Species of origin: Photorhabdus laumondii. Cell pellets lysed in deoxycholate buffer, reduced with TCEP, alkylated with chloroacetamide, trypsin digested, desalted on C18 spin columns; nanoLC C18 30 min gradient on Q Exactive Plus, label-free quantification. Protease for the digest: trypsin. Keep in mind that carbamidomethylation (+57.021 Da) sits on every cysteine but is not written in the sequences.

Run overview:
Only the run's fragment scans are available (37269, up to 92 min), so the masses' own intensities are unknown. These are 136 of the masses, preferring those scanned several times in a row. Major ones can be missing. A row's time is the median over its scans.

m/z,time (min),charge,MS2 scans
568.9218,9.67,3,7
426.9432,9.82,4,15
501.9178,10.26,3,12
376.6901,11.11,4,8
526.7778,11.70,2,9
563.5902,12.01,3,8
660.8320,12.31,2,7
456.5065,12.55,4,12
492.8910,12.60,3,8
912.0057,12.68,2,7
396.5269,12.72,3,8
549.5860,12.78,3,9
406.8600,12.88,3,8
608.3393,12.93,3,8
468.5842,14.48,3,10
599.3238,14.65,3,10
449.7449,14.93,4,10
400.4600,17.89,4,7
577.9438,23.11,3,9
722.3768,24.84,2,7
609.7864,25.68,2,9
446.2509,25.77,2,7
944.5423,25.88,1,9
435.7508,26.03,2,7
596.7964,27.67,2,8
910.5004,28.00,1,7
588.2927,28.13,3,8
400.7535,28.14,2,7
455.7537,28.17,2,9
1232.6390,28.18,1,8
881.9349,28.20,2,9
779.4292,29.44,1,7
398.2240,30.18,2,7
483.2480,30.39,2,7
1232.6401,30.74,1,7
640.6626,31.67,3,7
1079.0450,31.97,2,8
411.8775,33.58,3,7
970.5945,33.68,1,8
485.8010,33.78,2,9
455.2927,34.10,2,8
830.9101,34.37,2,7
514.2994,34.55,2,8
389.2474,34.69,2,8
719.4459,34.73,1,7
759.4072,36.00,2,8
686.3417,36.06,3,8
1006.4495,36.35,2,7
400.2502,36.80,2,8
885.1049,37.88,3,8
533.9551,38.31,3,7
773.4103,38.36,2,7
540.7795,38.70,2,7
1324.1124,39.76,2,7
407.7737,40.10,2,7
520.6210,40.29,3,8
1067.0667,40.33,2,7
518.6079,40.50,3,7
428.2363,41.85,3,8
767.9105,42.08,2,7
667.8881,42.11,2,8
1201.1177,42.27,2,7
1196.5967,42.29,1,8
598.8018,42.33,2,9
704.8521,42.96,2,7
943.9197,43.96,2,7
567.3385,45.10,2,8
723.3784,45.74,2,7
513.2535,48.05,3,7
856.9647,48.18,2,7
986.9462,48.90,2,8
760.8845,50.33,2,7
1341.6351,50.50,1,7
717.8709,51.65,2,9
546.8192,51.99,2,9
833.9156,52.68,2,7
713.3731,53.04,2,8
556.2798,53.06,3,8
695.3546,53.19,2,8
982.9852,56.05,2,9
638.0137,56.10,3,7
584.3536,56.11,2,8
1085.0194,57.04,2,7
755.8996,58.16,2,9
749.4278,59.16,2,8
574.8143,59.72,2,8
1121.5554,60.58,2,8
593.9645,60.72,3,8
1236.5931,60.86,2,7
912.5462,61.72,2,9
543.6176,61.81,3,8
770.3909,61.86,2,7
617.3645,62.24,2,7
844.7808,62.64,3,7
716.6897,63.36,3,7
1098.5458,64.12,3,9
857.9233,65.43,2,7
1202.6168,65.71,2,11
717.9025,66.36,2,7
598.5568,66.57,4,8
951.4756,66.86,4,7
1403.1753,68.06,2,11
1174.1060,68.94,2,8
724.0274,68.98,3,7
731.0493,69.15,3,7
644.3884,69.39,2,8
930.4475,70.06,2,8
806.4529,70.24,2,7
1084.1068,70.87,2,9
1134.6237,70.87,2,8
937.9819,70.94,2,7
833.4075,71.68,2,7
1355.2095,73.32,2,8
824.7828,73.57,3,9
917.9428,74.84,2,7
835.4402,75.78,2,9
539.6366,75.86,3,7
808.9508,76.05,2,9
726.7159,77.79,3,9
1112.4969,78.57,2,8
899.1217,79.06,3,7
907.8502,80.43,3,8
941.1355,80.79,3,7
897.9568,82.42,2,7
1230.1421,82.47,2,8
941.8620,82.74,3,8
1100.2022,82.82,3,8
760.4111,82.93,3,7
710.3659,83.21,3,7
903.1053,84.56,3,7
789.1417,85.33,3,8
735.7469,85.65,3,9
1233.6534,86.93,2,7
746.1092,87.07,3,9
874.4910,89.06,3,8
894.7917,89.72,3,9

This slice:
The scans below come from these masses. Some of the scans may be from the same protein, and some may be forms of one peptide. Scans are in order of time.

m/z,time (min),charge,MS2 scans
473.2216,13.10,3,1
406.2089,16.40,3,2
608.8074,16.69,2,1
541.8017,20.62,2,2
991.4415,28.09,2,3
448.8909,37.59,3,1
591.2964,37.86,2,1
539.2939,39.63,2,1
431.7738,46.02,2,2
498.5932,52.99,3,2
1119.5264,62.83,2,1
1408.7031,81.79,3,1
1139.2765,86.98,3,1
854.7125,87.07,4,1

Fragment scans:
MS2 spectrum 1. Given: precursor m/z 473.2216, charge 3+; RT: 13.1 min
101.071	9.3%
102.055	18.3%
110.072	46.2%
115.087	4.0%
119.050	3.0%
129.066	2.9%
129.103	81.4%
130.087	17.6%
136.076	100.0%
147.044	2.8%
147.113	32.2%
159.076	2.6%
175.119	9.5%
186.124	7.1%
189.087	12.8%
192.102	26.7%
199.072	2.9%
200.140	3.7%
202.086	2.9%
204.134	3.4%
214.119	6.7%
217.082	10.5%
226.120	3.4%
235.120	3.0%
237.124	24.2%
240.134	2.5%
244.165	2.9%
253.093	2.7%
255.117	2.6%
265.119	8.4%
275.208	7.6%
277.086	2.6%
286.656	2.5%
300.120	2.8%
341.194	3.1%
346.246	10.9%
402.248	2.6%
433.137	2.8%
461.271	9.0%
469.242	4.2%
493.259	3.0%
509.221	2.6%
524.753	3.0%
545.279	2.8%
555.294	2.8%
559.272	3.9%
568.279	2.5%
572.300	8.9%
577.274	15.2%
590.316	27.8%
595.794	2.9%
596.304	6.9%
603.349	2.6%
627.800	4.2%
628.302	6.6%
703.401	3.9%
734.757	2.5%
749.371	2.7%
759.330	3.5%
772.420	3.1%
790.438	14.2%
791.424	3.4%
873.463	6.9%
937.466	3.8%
Call: YTSEM(ox)SIEDAKK
Probability: 99%
Next best: -
Source protein: Glutamine-dependent NAD(+) synthetase (nadE, A0A6L9JPN5)
Ions assigned:
  147.11 y1
  275.21 y2
  346.25 y3
  461.27 y4
  590.32 y5
  703.40 y6
  790.44 y7
  937.47 y8
  469.24 y8++
  577.27 y10++
  627.80 y11++
  265.12 b2
  129.10 y1-H2O
  130.09 y1-NH3
  572.30 y5-H2O
  286.66 y5-H2O++
  772.42 y7-H2O
  873.46 y8-CH4SO
  524.75 y9-H2O++
  545.28 y10-CH4SO++
  595.79 y11-CH4SO++
  237.12 a2
  189.09 int. TS
  199.07 int. SE-H2O
  200.14 int. AK
  217.08 int. SE
  277.09 int. EM(ox)
  102.06 immonium E
  136.08 immonium Y

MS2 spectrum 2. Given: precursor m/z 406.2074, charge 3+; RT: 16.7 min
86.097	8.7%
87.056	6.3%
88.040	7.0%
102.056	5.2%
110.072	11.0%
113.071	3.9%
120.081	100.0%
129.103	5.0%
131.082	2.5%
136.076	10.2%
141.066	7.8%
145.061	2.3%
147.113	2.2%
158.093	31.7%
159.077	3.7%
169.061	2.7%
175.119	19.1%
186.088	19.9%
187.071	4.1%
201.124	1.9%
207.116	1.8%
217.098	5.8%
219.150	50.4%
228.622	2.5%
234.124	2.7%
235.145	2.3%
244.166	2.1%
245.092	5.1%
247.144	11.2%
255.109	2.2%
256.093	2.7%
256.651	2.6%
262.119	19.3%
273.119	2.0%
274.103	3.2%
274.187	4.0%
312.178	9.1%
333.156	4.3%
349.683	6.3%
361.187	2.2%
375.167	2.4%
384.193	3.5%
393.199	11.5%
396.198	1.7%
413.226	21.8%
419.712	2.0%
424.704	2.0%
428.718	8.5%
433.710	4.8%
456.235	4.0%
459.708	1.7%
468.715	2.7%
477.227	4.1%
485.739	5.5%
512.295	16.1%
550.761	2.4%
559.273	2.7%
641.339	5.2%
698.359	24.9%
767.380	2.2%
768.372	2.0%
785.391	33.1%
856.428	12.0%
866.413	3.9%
Call: VFNASGEVTHR
Probability: 99%
Next best: -
Source protein: Glutamine-dependent NAD(+) synthetase (nadE, A0A6L9JPN5)
Ions assigned:
  175.12 y1
  312.18 y2
  413.23 y3
  207.12 y3++
  512.30 y4
  256.65 y4++
  641.34 y5
  698.36 y6
  349.68 y6++
  785.39 y7
  393.20 y7++
  856.43 y8
  428.72 y8++
  485.74 y9++
  559.27 y10++
  247.14 b2
  361.19 b3
  158.09 y1-NH3
  396.20 y3-NH3
  767.38 y7-H2O
  768.37 y7-NH3
  384.19 y7-H2O++
  419.71 y8-H2O++
  477.23 y9-NH3++
  550.76 y10-NH3++
  219.15 a2
  131.08 int. AS-CO
  141.07 int. AS-H2O
  145.06 int. SG
  159.08 int. AS
  169.06 int. GE-H2O
  186.09 int. NA
  187.07 int. GE
  201.12 int. VT
  234.12 int. FN-CO
  255.11 int. NAS-H2O
  256.09 int. SGE-H2O
  262.12 int. FN
  273.12 int. NAS
  274.10 int. SGE
  333.16 int. FNA
  87.06 immonium N
  102.06 immonium E
  110.07 immonium H
  120.08 immonium F

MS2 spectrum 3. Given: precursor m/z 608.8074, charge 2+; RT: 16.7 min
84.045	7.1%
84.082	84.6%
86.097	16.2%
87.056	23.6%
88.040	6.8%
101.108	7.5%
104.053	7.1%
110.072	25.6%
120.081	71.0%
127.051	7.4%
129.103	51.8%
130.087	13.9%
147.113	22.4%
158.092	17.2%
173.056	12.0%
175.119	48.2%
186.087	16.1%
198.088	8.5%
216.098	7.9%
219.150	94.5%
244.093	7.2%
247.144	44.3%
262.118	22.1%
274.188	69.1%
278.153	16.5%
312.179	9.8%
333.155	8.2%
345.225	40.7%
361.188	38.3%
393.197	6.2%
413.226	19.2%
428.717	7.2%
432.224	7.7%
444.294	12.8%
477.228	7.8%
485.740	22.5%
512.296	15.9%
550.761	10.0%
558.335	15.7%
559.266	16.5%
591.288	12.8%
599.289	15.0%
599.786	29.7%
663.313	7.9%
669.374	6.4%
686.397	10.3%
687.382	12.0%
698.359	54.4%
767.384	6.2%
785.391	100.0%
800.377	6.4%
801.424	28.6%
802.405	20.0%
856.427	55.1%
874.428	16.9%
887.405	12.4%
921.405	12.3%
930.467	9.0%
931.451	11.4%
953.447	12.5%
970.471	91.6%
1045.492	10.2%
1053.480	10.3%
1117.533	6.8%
The same neutral mass as scan 2, at another charge and at about the same time. Shared peaks include scan 2's y3, y4, y6, y7, y7++, y8, y8++ and y9++.
Call: VFNASGEVTHR
Probability: 99%
Next best: -
Source protein: Glutamine-dependent NAD(+) synthetase (nadE, A0A6L9JPN5)
Ions assigned:
  175.12 y1
  312.18 y2
  413.23 y3
  512.30 y4
  698.36 y6
  785.39 y7
  393.20 y7++
  856.43 y8
  428.72 y8++
  970.47 y9
  485.74 y9++
  1117.53 y10
  247.14 b2
  361.19 b3
  432.22 b4
  158.09 y1-NH3
  767.38 y7-H2O
  953.45 y9-NH3
  477.23 y9-NH3++
  550.76 y10-NH3++
  219.15 a2
  186.09 int. NA
  198.09 int. ASG-H2O
  216.10 int. ASG
  262.12 int. FN
  333.16 int. FNA
  84.05 immonium E-H2O
  87.06 immonium N
  110.07 immonium H
  120.08 immonium F

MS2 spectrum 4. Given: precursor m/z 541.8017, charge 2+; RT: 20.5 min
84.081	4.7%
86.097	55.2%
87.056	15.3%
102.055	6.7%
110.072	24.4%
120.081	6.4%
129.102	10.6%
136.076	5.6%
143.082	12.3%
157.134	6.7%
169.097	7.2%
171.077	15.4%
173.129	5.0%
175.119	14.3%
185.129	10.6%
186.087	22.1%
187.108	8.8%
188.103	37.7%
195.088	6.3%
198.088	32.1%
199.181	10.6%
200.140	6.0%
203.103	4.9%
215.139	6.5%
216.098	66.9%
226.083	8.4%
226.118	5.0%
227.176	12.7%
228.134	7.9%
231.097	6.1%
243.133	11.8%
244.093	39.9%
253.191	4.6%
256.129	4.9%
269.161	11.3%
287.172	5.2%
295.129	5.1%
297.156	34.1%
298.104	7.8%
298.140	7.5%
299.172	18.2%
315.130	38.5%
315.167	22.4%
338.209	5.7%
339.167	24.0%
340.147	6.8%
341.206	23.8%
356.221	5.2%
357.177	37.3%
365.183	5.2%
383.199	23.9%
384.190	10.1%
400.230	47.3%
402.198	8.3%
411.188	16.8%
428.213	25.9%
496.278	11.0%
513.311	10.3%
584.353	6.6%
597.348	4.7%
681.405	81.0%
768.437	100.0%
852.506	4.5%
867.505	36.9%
Call: NTVSPAIPQR
Probability: 99%
Next best: -
Source protein: Glutamine-dependent NAD(+) synthetase (nadE, A0A6L9JPN5)
Ions assigned:
  175.12 y1
  400.23 y3
  513.31 y4
  584.35 y5
  681.41 y6
  341.21 y6++
  768.44 y7
  867.51 y8
  216.10 b2
  315.17 b3
  402.20 b4
  198.09 b2-H2O
  297.16 b3-H2O
  298.14 b3-NH3
  384.19 b4-H2O
  87.06 a1
  188.10 a2
  287.17 a3
  157.13 int. AI-CO
  169.10 int. PA
  185.13 int. AI
  187.11 int. VS
  226.12 int. PQ
  256.13 int. SPA
  86.10 immonium L/I

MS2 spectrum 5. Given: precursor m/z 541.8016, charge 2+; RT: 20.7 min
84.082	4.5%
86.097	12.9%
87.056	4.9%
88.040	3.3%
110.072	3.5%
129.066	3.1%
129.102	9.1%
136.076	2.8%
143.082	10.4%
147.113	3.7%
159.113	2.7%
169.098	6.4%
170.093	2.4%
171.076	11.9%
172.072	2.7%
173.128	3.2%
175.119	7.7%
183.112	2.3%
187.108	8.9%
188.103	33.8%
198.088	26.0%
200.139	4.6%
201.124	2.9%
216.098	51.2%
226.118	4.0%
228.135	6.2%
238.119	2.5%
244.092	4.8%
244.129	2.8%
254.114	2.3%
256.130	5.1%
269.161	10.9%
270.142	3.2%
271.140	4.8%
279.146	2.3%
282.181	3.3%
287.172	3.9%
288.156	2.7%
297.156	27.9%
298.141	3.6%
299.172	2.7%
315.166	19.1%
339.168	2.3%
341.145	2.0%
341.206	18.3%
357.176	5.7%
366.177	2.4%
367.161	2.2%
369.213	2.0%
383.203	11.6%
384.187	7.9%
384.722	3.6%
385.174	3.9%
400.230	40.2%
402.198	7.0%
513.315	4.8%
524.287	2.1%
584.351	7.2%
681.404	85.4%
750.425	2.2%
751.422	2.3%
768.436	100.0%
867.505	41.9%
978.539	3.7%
Same precursor as scan 4 and at about the same time. Shared peaks include scan 4's y1, y3, y4, y5, y6, y6++, y7 and y8.
Call: NTVSPAIPQR
Probability: 99%
Next best: -
Source protein: Glutamine-dependent NAD(+) synthetase (nadE, A0A6L9JPN5)
Ions assigned:
  175.12 y1
  400.23 y3
  513.32 y4
  584.35 y5
  681.40 y6
  341.21 y6++
  768.44 y7
  384.72 y7++
  867.51 y8
  216.10 b2
  315.17 b3
  402.20 b4
  383.20 y3-NH3
  750.43 y7-H2O
  198.09 b2-H2O
  297.16 b3-H2O
  298.14 b3-NH3
  384.19 b4-H2O
  385.17 b4-NH3
  87.06 a1
  188.10 a2
  287.17 a3
  159.11 int. VS-CO
  169.10 int. PA
  173.13 int. TV-CO
  183.11 int. TV-H2O
  187.11 int. VS
  201.12 int. TV
  226.12 int. PQ
  238.12 int. SPA-H2O
  256.13 int. SPA
  270.14 int. TVS-H2O
  282.18 int. PAI
  288.16 int. TVS
  369.21 int. SPAI
  86.10 immonium L/I

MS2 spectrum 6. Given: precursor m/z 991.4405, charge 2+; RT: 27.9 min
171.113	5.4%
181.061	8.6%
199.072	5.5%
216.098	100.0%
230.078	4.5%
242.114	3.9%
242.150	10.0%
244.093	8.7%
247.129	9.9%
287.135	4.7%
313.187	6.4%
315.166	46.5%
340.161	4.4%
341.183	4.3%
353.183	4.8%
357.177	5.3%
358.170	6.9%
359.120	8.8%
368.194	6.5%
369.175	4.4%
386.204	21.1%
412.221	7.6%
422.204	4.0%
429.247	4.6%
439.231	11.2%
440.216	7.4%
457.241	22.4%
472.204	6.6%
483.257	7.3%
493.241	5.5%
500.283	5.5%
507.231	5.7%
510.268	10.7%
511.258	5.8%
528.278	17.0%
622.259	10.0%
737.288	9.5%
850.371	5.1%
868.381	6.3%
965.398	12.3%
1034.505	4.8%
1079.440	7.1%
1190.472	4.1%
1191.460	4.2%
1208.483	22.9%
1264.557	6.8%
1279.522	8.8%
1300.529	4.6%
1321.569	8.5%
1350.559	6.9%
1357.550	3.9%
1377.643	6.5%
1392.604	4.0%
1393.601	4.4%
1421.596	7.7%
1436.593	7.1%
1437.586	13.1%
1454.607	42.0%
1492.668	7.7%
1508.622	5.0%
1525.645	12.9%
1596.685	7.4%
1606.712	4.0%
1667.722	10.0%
Call: unassigned

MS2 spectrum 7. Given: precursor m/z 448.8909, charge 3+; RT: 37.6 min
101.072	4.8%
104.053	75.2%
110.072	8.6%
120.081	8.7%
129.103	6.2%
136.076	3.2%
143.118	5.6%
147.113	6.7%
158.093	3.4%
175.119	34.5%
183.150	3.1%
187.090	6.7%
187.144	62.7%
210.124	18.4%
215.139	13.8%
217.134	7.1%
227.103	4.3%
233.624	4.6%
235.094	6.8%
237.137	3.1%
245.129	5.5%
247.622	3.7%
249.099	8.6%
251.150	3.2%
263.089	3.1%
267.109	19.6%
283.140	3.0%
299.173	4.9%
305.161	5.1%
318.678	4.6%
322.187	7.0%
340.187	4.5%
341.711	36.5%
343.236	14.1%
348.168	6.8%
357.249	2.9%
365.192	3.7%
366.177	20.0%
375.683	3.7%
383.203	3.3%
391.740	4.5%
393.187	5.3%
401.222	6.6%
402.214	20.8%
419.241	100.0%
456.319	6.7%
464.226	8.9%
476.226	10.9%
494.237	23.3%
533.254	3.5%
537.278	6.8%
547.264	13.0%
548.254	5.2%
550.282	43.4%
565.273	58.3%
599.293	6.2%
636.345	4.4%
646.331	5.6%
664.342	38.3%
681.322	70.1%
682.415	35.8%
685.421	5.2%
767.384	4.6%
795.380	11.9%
Call: EHVQAVMMPFR
Probability: 99%
Next best: -
Source protein: Glutamine-dependent NAD(+) synthetase (nadE, A0A6L9JPN5)
Ions assigned:
  175.12 y1
  322.19 y2
  419.24 y3
  210.12 y3++
  550.28 y4
  681.32 y5
  267.11 b2
  366.18 b3
  494.24 b4
  247.62 b4++
  565.27 b5
  283.14 b5++
  664.34 b6
  795.38 b7
  158.09 y1-NH3
  305.16 y2-NH3
  402.21 y3-NH3
  533.25 y4-NH3
  249.10 b2-H2O
  348.17 b3-H2O
  476.23 b4-H2O
  547.26 b5-H2O
  646.33 b6-H2O
  537.28 a5
  636.35 a6
  767.38 a7
  217.13 int. PF-CO
  235.09 int. MM-CO
  237.14 int. HV
  245.13 int. PF
  263.09 int. MM
  299.17 int. VQA
  365.19 int. HVQ
  101.07 immonium Q
  104.05 immonium M
  110.07 immonium H
  120.08 immonium F

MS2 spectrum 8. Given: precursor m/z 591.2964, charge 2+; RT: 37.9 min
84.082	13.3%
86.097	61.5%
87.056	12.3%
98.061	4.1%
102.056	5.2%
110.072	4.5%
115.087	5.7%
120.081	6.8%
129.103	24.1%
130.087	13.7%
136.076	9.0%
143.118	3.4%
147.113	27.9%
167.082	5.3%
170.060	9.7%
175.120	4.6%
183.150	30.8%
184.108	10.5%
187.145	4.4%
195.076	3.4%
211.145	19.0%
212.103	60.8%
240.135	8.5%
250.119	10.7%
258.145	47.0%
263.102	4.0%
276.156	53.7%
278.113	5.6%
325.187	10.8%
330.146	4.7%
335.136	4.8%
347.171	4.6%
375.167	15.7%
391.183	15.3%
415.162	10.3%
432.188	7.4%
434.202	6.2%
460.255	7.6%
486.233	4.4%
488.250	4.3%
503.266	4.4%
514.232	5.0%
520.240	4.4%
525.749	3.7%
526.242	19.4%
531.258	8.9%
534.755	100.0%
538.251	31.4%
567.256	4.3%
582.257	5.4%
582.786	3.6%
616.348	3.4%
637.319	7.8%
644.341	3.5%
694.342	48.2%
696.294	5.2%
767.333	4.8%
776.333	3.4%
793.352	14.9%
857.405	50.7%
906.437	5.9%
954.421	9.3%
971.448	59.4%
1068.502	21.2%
Call: LPNYGVFDEK
Probability: 99%
Next best: -
Source protein: Glutamine-dependent NAD(+) synthetase (nadE, A0A6L9JPN5)
Ions assigned:
  147.11 y1
  276.16 y2
  391.18 y3
  538.25 y4
  637.32 y5
  694.34 y6
  857.41 y7
  971.45 y8
  486.23 y8++
  1068.50 y9
  534.76 y9++
  211.15 b2
  325.19 b3
  488.25 b4
  644.34 b6
  906.44 b8
  129.10 y1-H2O
  130.09 y1-NH3
  258.15 y2-H2O
  520.24 y4-H2O
  954.42 y8-NH3
  525.75 y9-H2O++
  526.24 y9-NH3++
  183.15 a2
  460.26 a4
  616.35 a6
  582.79 precursor-NH3++
  184.11 int. PN-CO
  212.10 int. PN
  250.12 int. NY-CO
  263.10 int. FD
  278.11 int. NY
  335.14 int. NYG
  375.17 int. PNY
  432.19 int. PNYG
  434.20 int. NYGV
  531.26 int. PNYGV
  84.08 immonium K-NH3
  86.10 immonium L/I
  87.06 immonium N
  102.06 immonium E
  120.08 immonium F
  136.08 immonium Y

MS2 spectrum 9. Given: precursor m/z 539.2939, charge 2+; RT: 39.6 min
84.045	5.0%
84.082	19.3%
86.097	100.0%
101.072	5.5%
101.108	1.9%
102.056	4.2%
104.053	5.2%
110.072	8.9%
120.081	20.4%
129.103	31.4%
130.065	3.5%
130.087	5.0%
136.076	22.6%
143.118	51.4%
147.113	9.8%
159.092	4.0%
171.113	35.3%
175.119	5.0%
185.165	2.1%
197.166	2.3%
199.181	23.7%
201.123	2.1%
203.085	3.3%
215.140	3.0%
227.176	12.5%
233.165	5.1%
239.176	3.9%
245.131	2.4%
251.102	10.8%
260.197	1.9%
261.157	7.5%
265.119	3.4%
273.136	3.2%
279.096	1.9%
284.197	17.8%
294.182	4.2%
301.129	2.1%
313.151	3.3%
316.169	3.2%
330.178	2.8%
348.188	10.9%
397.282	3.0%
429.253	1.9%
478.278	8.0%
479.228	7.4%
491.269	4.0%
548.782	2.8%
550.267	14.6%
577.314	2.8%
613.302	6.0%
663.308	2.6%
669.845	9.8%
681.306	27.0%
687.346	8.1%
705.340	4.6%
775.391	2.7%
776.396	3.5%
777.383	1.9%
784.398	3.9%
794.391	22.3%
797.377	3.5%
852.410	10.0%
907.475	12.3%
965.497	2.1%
Call: AVILMAMSNK
Probability: 99%
Next best: -
Source protein: Glutamine-dependent NAD(+) synthetase (nadE, A0A6L9JPN5)
Ions assigned:
  147.11 y1
  261.16 y2
  348.19 y3
  479.23 y4
  550.27 y5
  681.31 y6
  794.39 y7
  907.48 y8
  171.11 b2
  284.20 b3
  397.28 b4
  129.10 y1-H2O
  130.09 y1-NH3
  330.18 y3-H2O
  143.12 a2
  199.18 int. IL-CO
  203.09 int. MA
  227.18 int. IL
  245.13 int. LM
  316.17 int. LMA
  429.25 int. ILMA
  84.08 immonium K-NH3
  86.10 immonium L/I
  101.11 immonium K
  104.05 immonium M

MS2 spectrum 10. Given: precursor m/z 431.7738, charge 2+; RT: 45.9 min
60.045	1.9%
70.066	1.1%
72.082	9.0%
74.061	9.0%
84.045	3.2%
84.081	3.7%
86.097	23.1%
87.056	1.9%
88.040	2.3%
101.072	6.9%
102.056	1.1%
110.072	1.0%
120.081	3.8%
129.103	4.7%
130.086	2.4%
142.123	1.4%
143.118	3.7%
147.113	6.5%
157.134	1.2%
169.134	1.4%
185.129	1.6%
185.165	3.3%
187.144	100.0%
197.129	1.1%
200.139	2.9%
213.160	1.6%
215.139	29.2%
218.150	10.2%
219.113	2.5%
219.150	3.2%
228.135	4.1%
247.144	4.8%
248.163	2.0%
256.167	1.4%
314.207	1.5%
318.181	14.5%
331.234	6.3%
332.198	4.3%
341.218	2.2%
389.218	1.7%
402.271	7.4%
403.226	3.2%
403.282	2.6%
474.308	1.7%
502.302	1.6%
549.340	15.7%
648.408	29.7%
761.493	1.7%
Call: TLVFALAK
Probability: 99%
Next best: -
Source protein: Glutamine-dependent NAD(+) synthetase (nadE, A0A6L9JPN5)
Ions assigned:
  147.11 y1
  218.15 y2
  331.23 y3
  402.27 y4
  549.34 y5
  648.41 y6
  761.49 y7
  215.14 b2
  314.21 b3
  129.10 y1-H2O
  130.09 y1-NH3
  200.14 y2-H2O
  197.13 b2-H2O
  74.06 a1
  187.14 a2
  157.13 int. AL-CO
  185.13 int. AL
  185.17 int. LV-CO
  213.16 int. LV
  219.11 int. FA
  219.15 int. VF-CO
  247.14 int. VF
  256.17 int. ALA
  318.18 int. VFA
  332.20 int. FAL
  72.08 immonium V
  84.08 immonium K-NH3
  86.10 immonium L/I
  120.08 immonium F

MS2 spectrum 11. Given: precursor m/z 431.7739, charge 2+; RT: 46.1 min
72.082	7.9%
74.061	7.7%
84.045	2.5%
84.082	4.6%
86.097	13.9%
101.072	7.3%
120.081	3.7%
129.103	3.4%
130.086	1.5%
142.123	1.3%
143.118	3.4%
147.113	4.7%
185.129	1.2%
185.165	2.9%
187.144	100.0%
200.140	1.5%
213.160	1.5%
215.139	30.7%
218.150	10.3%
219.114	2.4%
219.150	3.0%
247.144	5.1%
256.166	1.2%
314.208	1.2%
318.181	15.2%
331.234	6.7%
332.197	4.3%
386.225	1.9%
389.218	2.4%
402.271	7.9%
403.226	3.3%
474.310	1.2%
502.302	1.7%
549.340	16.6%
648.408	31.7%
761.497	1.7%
The same precursor as scan 10 and at about the same time. Shared peaks include scan 10's b3, y1, y2, y3, y4, y5, y6 and y7.
Call: TLVFALAK
Probability: 99%
Next best: -
Source protein: Glutamine-dependent NAD(+) synthetase (nadE, A0A6L9JPN5)
Ions assigned:
  147.11 y1
  218.15 y2
  331.23 y3
  402.27 y4
  549.34 y5
  648.41 y6
  761.50 y7
  215.14 b2
  314.21 b3
  129.10 y1-H2O
  130.09 y1-NH3
  200.14 y2-H2O
  74.06 a1
  187.14 a2
  185.13 int. AL
  185.17 int. LV-CO
  213.16 int. LV
  219.11 int. FA
  219.15 int. VF-CO
  247.14 int. VF
  256.17 int. ALA
  318.18 int. VFA
  332.20 int. FAL
  72.08 immonium V
  84.08 immonium K-NH3
  86.10 immonium L/I
  120.08 immonium F

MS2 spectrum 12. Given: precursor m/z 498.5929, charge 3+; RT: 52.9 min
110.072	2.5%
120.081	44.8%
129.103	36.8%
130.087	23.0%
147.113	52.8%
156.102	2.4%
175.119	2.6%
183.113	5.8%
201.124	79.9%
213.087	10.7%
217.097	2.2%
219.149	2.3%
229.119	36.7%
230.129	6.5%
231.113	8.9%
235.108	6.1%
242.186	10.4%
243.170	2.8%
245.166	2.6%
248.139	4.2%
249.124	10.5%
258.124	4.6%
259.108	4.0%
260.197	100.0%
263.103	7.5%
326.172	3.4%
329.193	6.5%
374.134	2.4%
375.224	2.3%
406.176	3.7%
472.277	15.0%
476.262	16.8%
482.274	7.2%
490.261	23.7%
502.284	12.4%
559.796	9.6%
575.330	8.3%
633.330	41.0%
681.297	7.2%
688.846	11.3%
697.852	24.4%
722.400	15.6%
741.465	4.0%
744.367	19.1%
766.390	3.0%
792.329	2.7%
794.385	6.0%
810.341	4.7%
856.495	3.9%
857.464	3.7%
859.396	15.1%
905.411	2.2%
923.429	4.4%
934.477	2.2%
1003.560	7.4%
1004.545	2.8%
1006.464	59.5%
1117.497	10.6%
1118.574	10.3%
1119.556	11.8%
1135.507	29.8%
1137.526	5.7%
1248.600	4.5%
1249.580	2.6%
Call: VEFDFDRIPDLK
Probability: 99%
Next best: -
Source protein: Barstar (barnase inhibitor) domain-containing protein (GPY51_21820, A0A6L9JRD1)
Ions assigned:
  147.11 y1
  260.20 y2
  375.22 y3
  472.28 y4
  741.47 y6
  856.50 y7
  1003.56 y8
  502.28 y8++
  559.80 y9++
  633.33 y10++
  697.85 y11++
  229.12 b2
  1119.56 b9
  129.10 y1-H2O
  130.09 y1-NH3
  242.19 y2-H2O
  243.17 y2-NH3
  688.85 y11-H2O++
  201.12 a2
  213.09 int. PD
  235.11 int. FD-CO
  263.10 int. FD
  326.17 int. IPD
  482.27 int. DRIP
  120.08 immonium F

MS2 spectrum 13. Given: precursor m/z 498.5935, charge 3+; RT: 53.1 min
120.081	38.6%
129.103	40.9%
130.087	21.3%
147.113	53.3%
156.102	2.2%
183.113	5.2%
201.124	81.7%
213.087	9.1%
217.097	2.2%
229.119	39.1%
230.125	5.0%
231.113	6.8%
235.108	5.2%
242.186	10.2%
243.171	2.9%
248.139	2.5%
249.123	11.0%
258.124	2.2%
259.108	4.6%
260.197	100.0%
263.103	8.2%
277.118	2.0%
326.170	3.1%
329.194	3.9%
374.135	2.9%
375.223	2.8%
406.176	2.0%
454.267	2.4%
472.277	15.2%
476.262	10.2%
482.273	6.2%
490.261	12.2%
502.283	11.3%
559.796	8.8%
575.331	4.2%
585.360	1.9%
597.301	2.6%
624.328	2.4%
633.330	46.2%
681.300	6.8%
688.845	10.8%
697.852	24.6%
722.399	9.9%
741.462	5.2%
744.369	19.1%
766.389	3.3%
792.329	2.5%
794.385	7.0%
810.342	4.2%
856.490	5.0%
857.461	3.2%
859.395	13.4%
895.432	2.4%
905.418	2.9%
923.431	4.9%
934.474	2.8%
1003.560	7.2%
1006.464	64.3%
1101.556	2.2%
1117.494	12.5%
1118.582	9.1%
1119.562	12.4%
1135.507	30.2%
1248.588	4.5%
Same precursor as scan 12 and at about the same time. Shared peaks include scan 12's y4, y6, y7, y8, y8++, y9++, y10++ and y11++.
Call: VEFDFDRIPDLK
Probability: 99%
Next best: -
Source protein: Barstar (barnase inhibitor) domain-containing protein (GPY51_21820, A0A6L9JRD1)
Ions assigned:
  147.11 y1
  260.20 y2
  375.22 y3
  472.28 y4
  585.36 y5
  741.46 y6
  856.49 y7
  1003.56 y8
  502.28 y8++
  1118.58 y9
  559.80 y9++
  633.33 y10++
  697.85 y11++
  229.12 b2
  129.10 y1-H2O
  130.09 y1-NH3
  242.19 y2-H2O
  243.17 y2-NH3
  454.27 y4-H2O
  624.33 y10-H2O++
  688.85 y11-H2O++
  201.12 a2
  213.09 int. PD
  235.11 int. FD-CO
  249.12 int. EF-CO
  259.11 int. EF-H2O
  263.10 int. FD
  277.12 int. EF
  326.17 int. IPD
  482.27 int. DRIP
  120.08 immonium F
  230.13 b2 isotope

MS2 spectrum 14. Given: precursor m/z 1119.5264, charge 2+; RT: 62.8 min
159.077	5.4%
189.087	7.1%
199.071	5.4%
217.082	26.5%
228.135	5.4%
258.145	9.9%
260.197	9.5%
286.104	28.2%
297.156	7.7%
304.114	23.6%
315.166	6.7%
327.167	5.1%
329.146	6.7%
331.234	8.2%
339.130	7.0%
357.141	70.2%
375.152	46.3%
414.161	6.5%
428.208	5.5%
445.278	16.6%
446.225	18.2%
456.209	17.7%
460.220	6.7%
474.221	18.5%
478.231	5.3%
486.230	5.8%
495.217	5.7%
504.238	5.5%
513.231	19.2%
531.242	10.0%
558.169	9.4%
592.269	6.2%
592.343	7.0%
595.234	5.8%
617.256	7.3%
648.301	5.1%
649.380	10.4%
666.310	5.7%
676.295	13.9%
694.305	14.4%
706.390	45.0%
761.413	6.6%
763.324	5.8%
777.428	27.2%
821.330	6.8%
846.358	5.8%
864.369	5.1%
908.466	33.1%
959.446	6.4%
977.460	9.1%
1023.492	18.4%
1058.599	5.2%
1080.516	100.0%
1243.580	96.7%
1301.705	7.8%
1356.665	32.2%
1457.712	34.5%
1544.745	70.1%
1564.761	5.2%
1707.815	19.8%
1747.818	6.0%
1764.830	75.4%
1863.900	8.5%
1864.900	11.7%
Call: SESAVGYSTLYGDMAGGFNALK
Probability: 99%
Next best: -
Source protein: Glutamine-dependent NAD(+) synthetase (nadE, A0A6L9JPN5)
Ions assigned:
  260.20 y2
  331.23 y3
  445.28 y4
  592.34 y5
  706.39 y7
  777.43 y8
  908.47 y9
  1023.49 y10
  1080.52 y11
  1243.58 y12
  1356.67 y13
  1457.71 y14
  1544.75 y15
  1707.82 y16
  1764.83 y17
  1863.90 y18
  217.08 b2
  304.11 b3
  375.15 b4
  474.22 b5
  531.24 b6
  694.31 b7
  1747.82 y17-NH3
  199.07 b2-H2O
  286.10 b3-H2O
  357.14 b4-H2O
  456.21 b5-H2O
  513.23 b6-H2O
  676.30 b7-H2O
  763.32 b8-H2O
  864.37 b9-H2O
  977.46 b10-H2O
  189.09 a2
  446.23 a5
  666.31 a7
  159.08 int. SA
  228.14 int. AVG
  258.15 int. SAV
  315.17 int. SAVG
  1864.90 y18 isotope

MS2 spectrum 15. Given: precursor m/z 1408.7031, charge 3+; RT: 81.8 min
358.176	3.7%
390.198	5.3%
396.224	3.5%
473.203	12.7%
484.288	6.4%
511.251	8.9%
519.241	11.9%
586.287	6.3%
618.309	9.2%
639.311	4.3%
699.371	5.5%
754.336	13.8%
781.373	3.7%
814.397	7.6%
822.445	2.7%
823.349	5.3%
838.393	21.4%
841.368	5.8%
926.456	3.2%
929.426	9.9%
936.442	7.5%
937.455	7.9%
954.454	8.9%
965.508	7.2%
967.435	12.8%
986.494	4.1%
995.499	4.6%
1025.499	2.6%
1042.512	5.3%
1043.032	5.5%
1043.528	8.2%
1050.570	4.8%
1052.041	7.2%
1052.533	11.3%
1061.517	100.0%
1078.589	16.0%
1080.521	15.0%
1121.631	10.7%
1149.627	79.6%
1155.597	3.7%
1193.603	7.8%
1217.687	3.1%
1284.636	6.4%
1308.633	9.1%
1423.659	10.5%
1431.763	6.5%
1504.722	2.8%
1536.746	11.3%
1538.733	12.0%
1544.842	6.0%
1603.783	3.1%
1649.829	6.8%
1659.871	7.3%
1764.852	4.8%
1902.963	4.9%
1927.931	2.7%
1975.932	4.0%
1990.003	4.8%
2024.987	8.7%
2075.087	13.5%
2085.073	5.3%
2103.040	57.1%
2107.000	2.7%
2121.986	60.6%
Call: VIDRPPSAELAPGQLDQDSLPPYDILDDILEGYVEQDK
Probability: 99%
Next best: -
Source protein: Glutamine-dependent NAD(+) synthetase (nadE, A0A6L9JPN5)
Ions assigned:
  390.20 y3
  519.24 y4
  618.31 y5
  781.37 y6
  838.39 y7
  967.44 y8
  1080.52 y9
  1193.60 y10
  1308.63 y11
  1423.66 y12
  1536.75 y13
  1649.83 y14
  1764.85 y15
  1927.93 y16
  2024.99 y17
  1061.52 y18++
  484.29 b4
  965.51 b9
  1078.59 b10
  1149.63 b11
  1431.76 b14
  1544.84 b15
  1659.87 b16
  1902.96 b18
  1990.00 b19
  995.50 b19++
  1052.04 b20++
  986.49 b19-H2O++
  2085.07 b20-H2O
  1043.03 b20-H2O++
  1043.53 b20-NH3++
  1121.63 a11
  358.18 int. PPY
  396.22 int. PGQL
  473.20 int. PPYD
  511.25 int. PGQLD
  586.29 int. PPYDI
  639.31 int. PGQLDQ
  699.37 int. PPYDIL
  1052.53 b20++ isotope

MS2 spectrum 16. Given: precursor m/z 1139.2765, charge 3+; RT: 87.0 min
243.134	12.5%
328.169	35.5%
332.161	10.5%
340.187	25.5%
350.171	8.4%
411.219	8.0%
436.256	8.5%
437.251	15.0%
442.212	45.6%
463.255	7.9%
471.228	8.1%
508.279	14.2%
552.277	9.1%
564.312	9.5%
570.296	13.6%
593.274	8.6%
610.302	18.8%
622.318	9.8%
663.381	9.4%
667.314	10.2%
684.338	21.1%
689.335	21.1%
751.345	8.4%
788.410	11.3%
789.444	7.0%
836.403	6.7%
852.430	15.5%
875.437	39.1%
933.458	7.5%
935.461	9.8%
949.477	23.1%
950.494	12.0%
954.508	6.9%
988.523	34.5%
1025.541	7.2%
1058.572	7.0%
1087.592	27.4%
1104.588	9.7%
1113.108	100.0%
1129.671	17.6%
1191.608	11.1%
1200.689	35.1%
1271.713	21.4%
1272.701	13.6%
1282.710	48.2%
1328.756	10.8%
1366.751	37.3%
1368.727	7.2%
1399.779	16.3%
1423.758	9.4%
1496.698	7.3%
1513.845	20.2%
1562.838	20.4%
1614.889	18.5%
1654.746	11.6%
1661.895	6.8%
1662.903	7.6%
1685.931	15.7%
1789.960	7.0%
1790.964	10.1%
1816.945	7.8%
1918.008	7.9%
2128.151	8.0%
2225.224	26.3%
Call: IEPMVNPAPELPPLQQVYQALVLSVHDYVR
Probability: 99%
Next best: -
Source protein: Glutamine-dependent NAD(+) synthetase (nadE, A0A6L9JPN5)
Ions assigned:
  437.25 y3
  552.28 y4
  689.34 y5
  788.41 y6
  875.44 y7
  988.52 y8
  1087.59 y9
  1200.69 y10
  1271.71 y11
  1399.78 y12
  1562.84 y13
  1661.90 y14
  1789.96 y15
  1918.01 y16
  2128.15 y18
  2225.22 y19
  1113.11 y19++
  1282.71 y22++
  1366.75 y24++
  1423.76 y25++
  1058.57 y28+++
  243.13 b2
  340.19 b3
  471.23 b4
  570.30 b5
  684.34 b6
  852.43 b8
  949.48 b9
  1191.61 b11
  1104.59 y19-NH3++
  667.31 b6-NH3
  328.17 int. PMV
  411.22 int. APEL
  436.26 int. PPLQ
  442.21 int. PMVN
  508.28 int. PAPEL
  564.31 int. PPLQQ
  610.30 int. PMVNPA
  663.38 int. PPLQQV
  950.49 b9 isotope
  1272.70 y11 isotope
  1662.90 y14 isotope
  1790.96 y15 isotope

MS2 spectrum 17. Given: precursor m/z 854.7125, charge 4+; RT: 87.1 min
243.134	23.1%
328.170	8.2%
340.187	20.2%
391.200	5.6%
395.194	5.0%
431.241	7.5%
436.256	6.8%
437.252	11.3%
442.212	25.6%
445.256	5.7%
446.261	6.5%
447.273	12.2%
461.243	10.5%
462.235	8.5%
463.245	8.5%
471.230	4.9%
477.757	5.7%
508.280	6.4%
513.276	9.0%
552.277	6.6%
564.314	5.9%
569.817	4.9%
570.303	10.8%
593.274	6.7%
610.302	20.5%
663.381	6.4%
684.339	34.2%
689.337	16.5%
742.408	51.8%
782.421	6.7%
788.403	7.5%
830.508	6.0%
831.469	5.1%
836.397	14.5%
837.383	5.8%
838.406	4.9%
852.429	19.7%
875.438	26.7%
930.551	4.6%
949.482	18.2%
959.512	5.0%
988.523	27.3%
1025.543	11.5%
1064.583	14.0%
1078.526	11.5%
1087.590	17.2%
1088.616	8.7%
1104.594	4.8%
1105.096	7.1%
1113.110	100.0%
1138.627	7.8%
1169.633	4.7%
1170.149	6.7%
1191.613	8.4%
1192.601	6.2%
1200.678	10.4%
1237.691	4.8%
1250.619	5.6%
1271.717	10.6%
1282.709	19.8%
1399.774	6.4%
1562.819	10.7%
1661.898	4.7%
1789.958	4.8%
Same neutral mass as scan 16, at another charge and at about the same time. The peaks in common include scan 16's y10, y11, y12, y13, y14, y15, y19++ and y22++.
Call: IEPMVNPAPELPPLQQVYQALVLSVHDYVR
Probability: 99%
Next best: -
Source protein: Glutamine-dependent NAD(+) synthetase (nadE, A0A6L9JPN5)
Ions assigned:
  437.25 y3
  552.28 y4
  689.34 y5
  788.40 y6
  875.44 y7
  988.52 y8
  1087.59 y9
  1200.68 y10
  1271.72 y11
  1399.77 y12
  1562.82 y13
  1661.90 y14
  1789.96 y15
  959.51 y16++
  1064.58 y18++
  1113.11 y19++
  742.41 y19+++
  1282.71 y22++
  243.13 b2
  340.19 b3
  471.23 b4
  570.30 b5
  684.34 b6
  852.43 b8
  949.48 b9
  1078.53 b10
  1191.61 b11
  1104.59 y19-NH3++
  328.17 int. PMV
  391.20 int. QVY
  395.19 int. PAPE
  436.26 int. PPLQ
  442.21 int. PMVN
  462.24 int. VYQA
  508.28 int. PAPEL
  564.31 int. PPLQQ
  610.30 int. PMVNPA
  663.38 int. PPLQQV
  1105.10 y19-NH3++ isotope
  1192.60 b11 isotope

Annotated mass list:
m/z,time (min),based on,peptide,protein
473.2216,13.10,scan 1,YTSEM(ox)SIEDAKK,nadE
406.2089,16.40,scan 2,VFNASGEVTHR,nadE
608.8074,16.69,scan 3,VFNASGEVTHR,nadE
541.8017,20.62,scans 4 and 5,NTVSPAIPQR,nadE
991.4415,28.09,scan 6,not assigned,-
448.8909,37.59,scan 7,EHVQAVMMPFR,nadE
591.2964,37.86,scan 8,LPNYGVFDEK,nadE
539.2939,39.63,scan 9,AVILMAMSNK,nadE
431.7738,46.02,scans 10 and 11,TLVFALAK,nadE
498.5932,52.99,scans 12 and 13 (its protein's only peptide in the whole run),VEFDFDRIPDLK,Barstar (barnase inhibitor) domain-containing protein (A0A6L9JRD1) (rests on one peptide)
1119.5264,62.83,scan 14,SESAVGYSTLYGDMAGGFNALK,nadE
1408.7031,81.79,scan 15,VIDRPPSAELAPGQLDQDSLPPYDILDDILEGYVEQDK,nadE
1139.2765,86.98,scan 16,IEPMVNPAPELPPLQQVYQALVLSVHDYVR,nadE
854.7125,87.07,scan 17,IEPMVNPAPELPPLQQVYQALVLSVHDYVR,nadE

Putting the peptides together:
- Scans 1, 2, 3, 4, 5, 7, 8, 9, 10, 11, 14, 15, 16 and 17: 10 peptides of Glutamine-dependent NAD(+) synthetase (nadE, A0A6L9JPN5). These scans cover residues 115-124, 219-229, 247-276, 307-329, 376-385, 397-418, 423-430 and 433-480 of its 540 residues.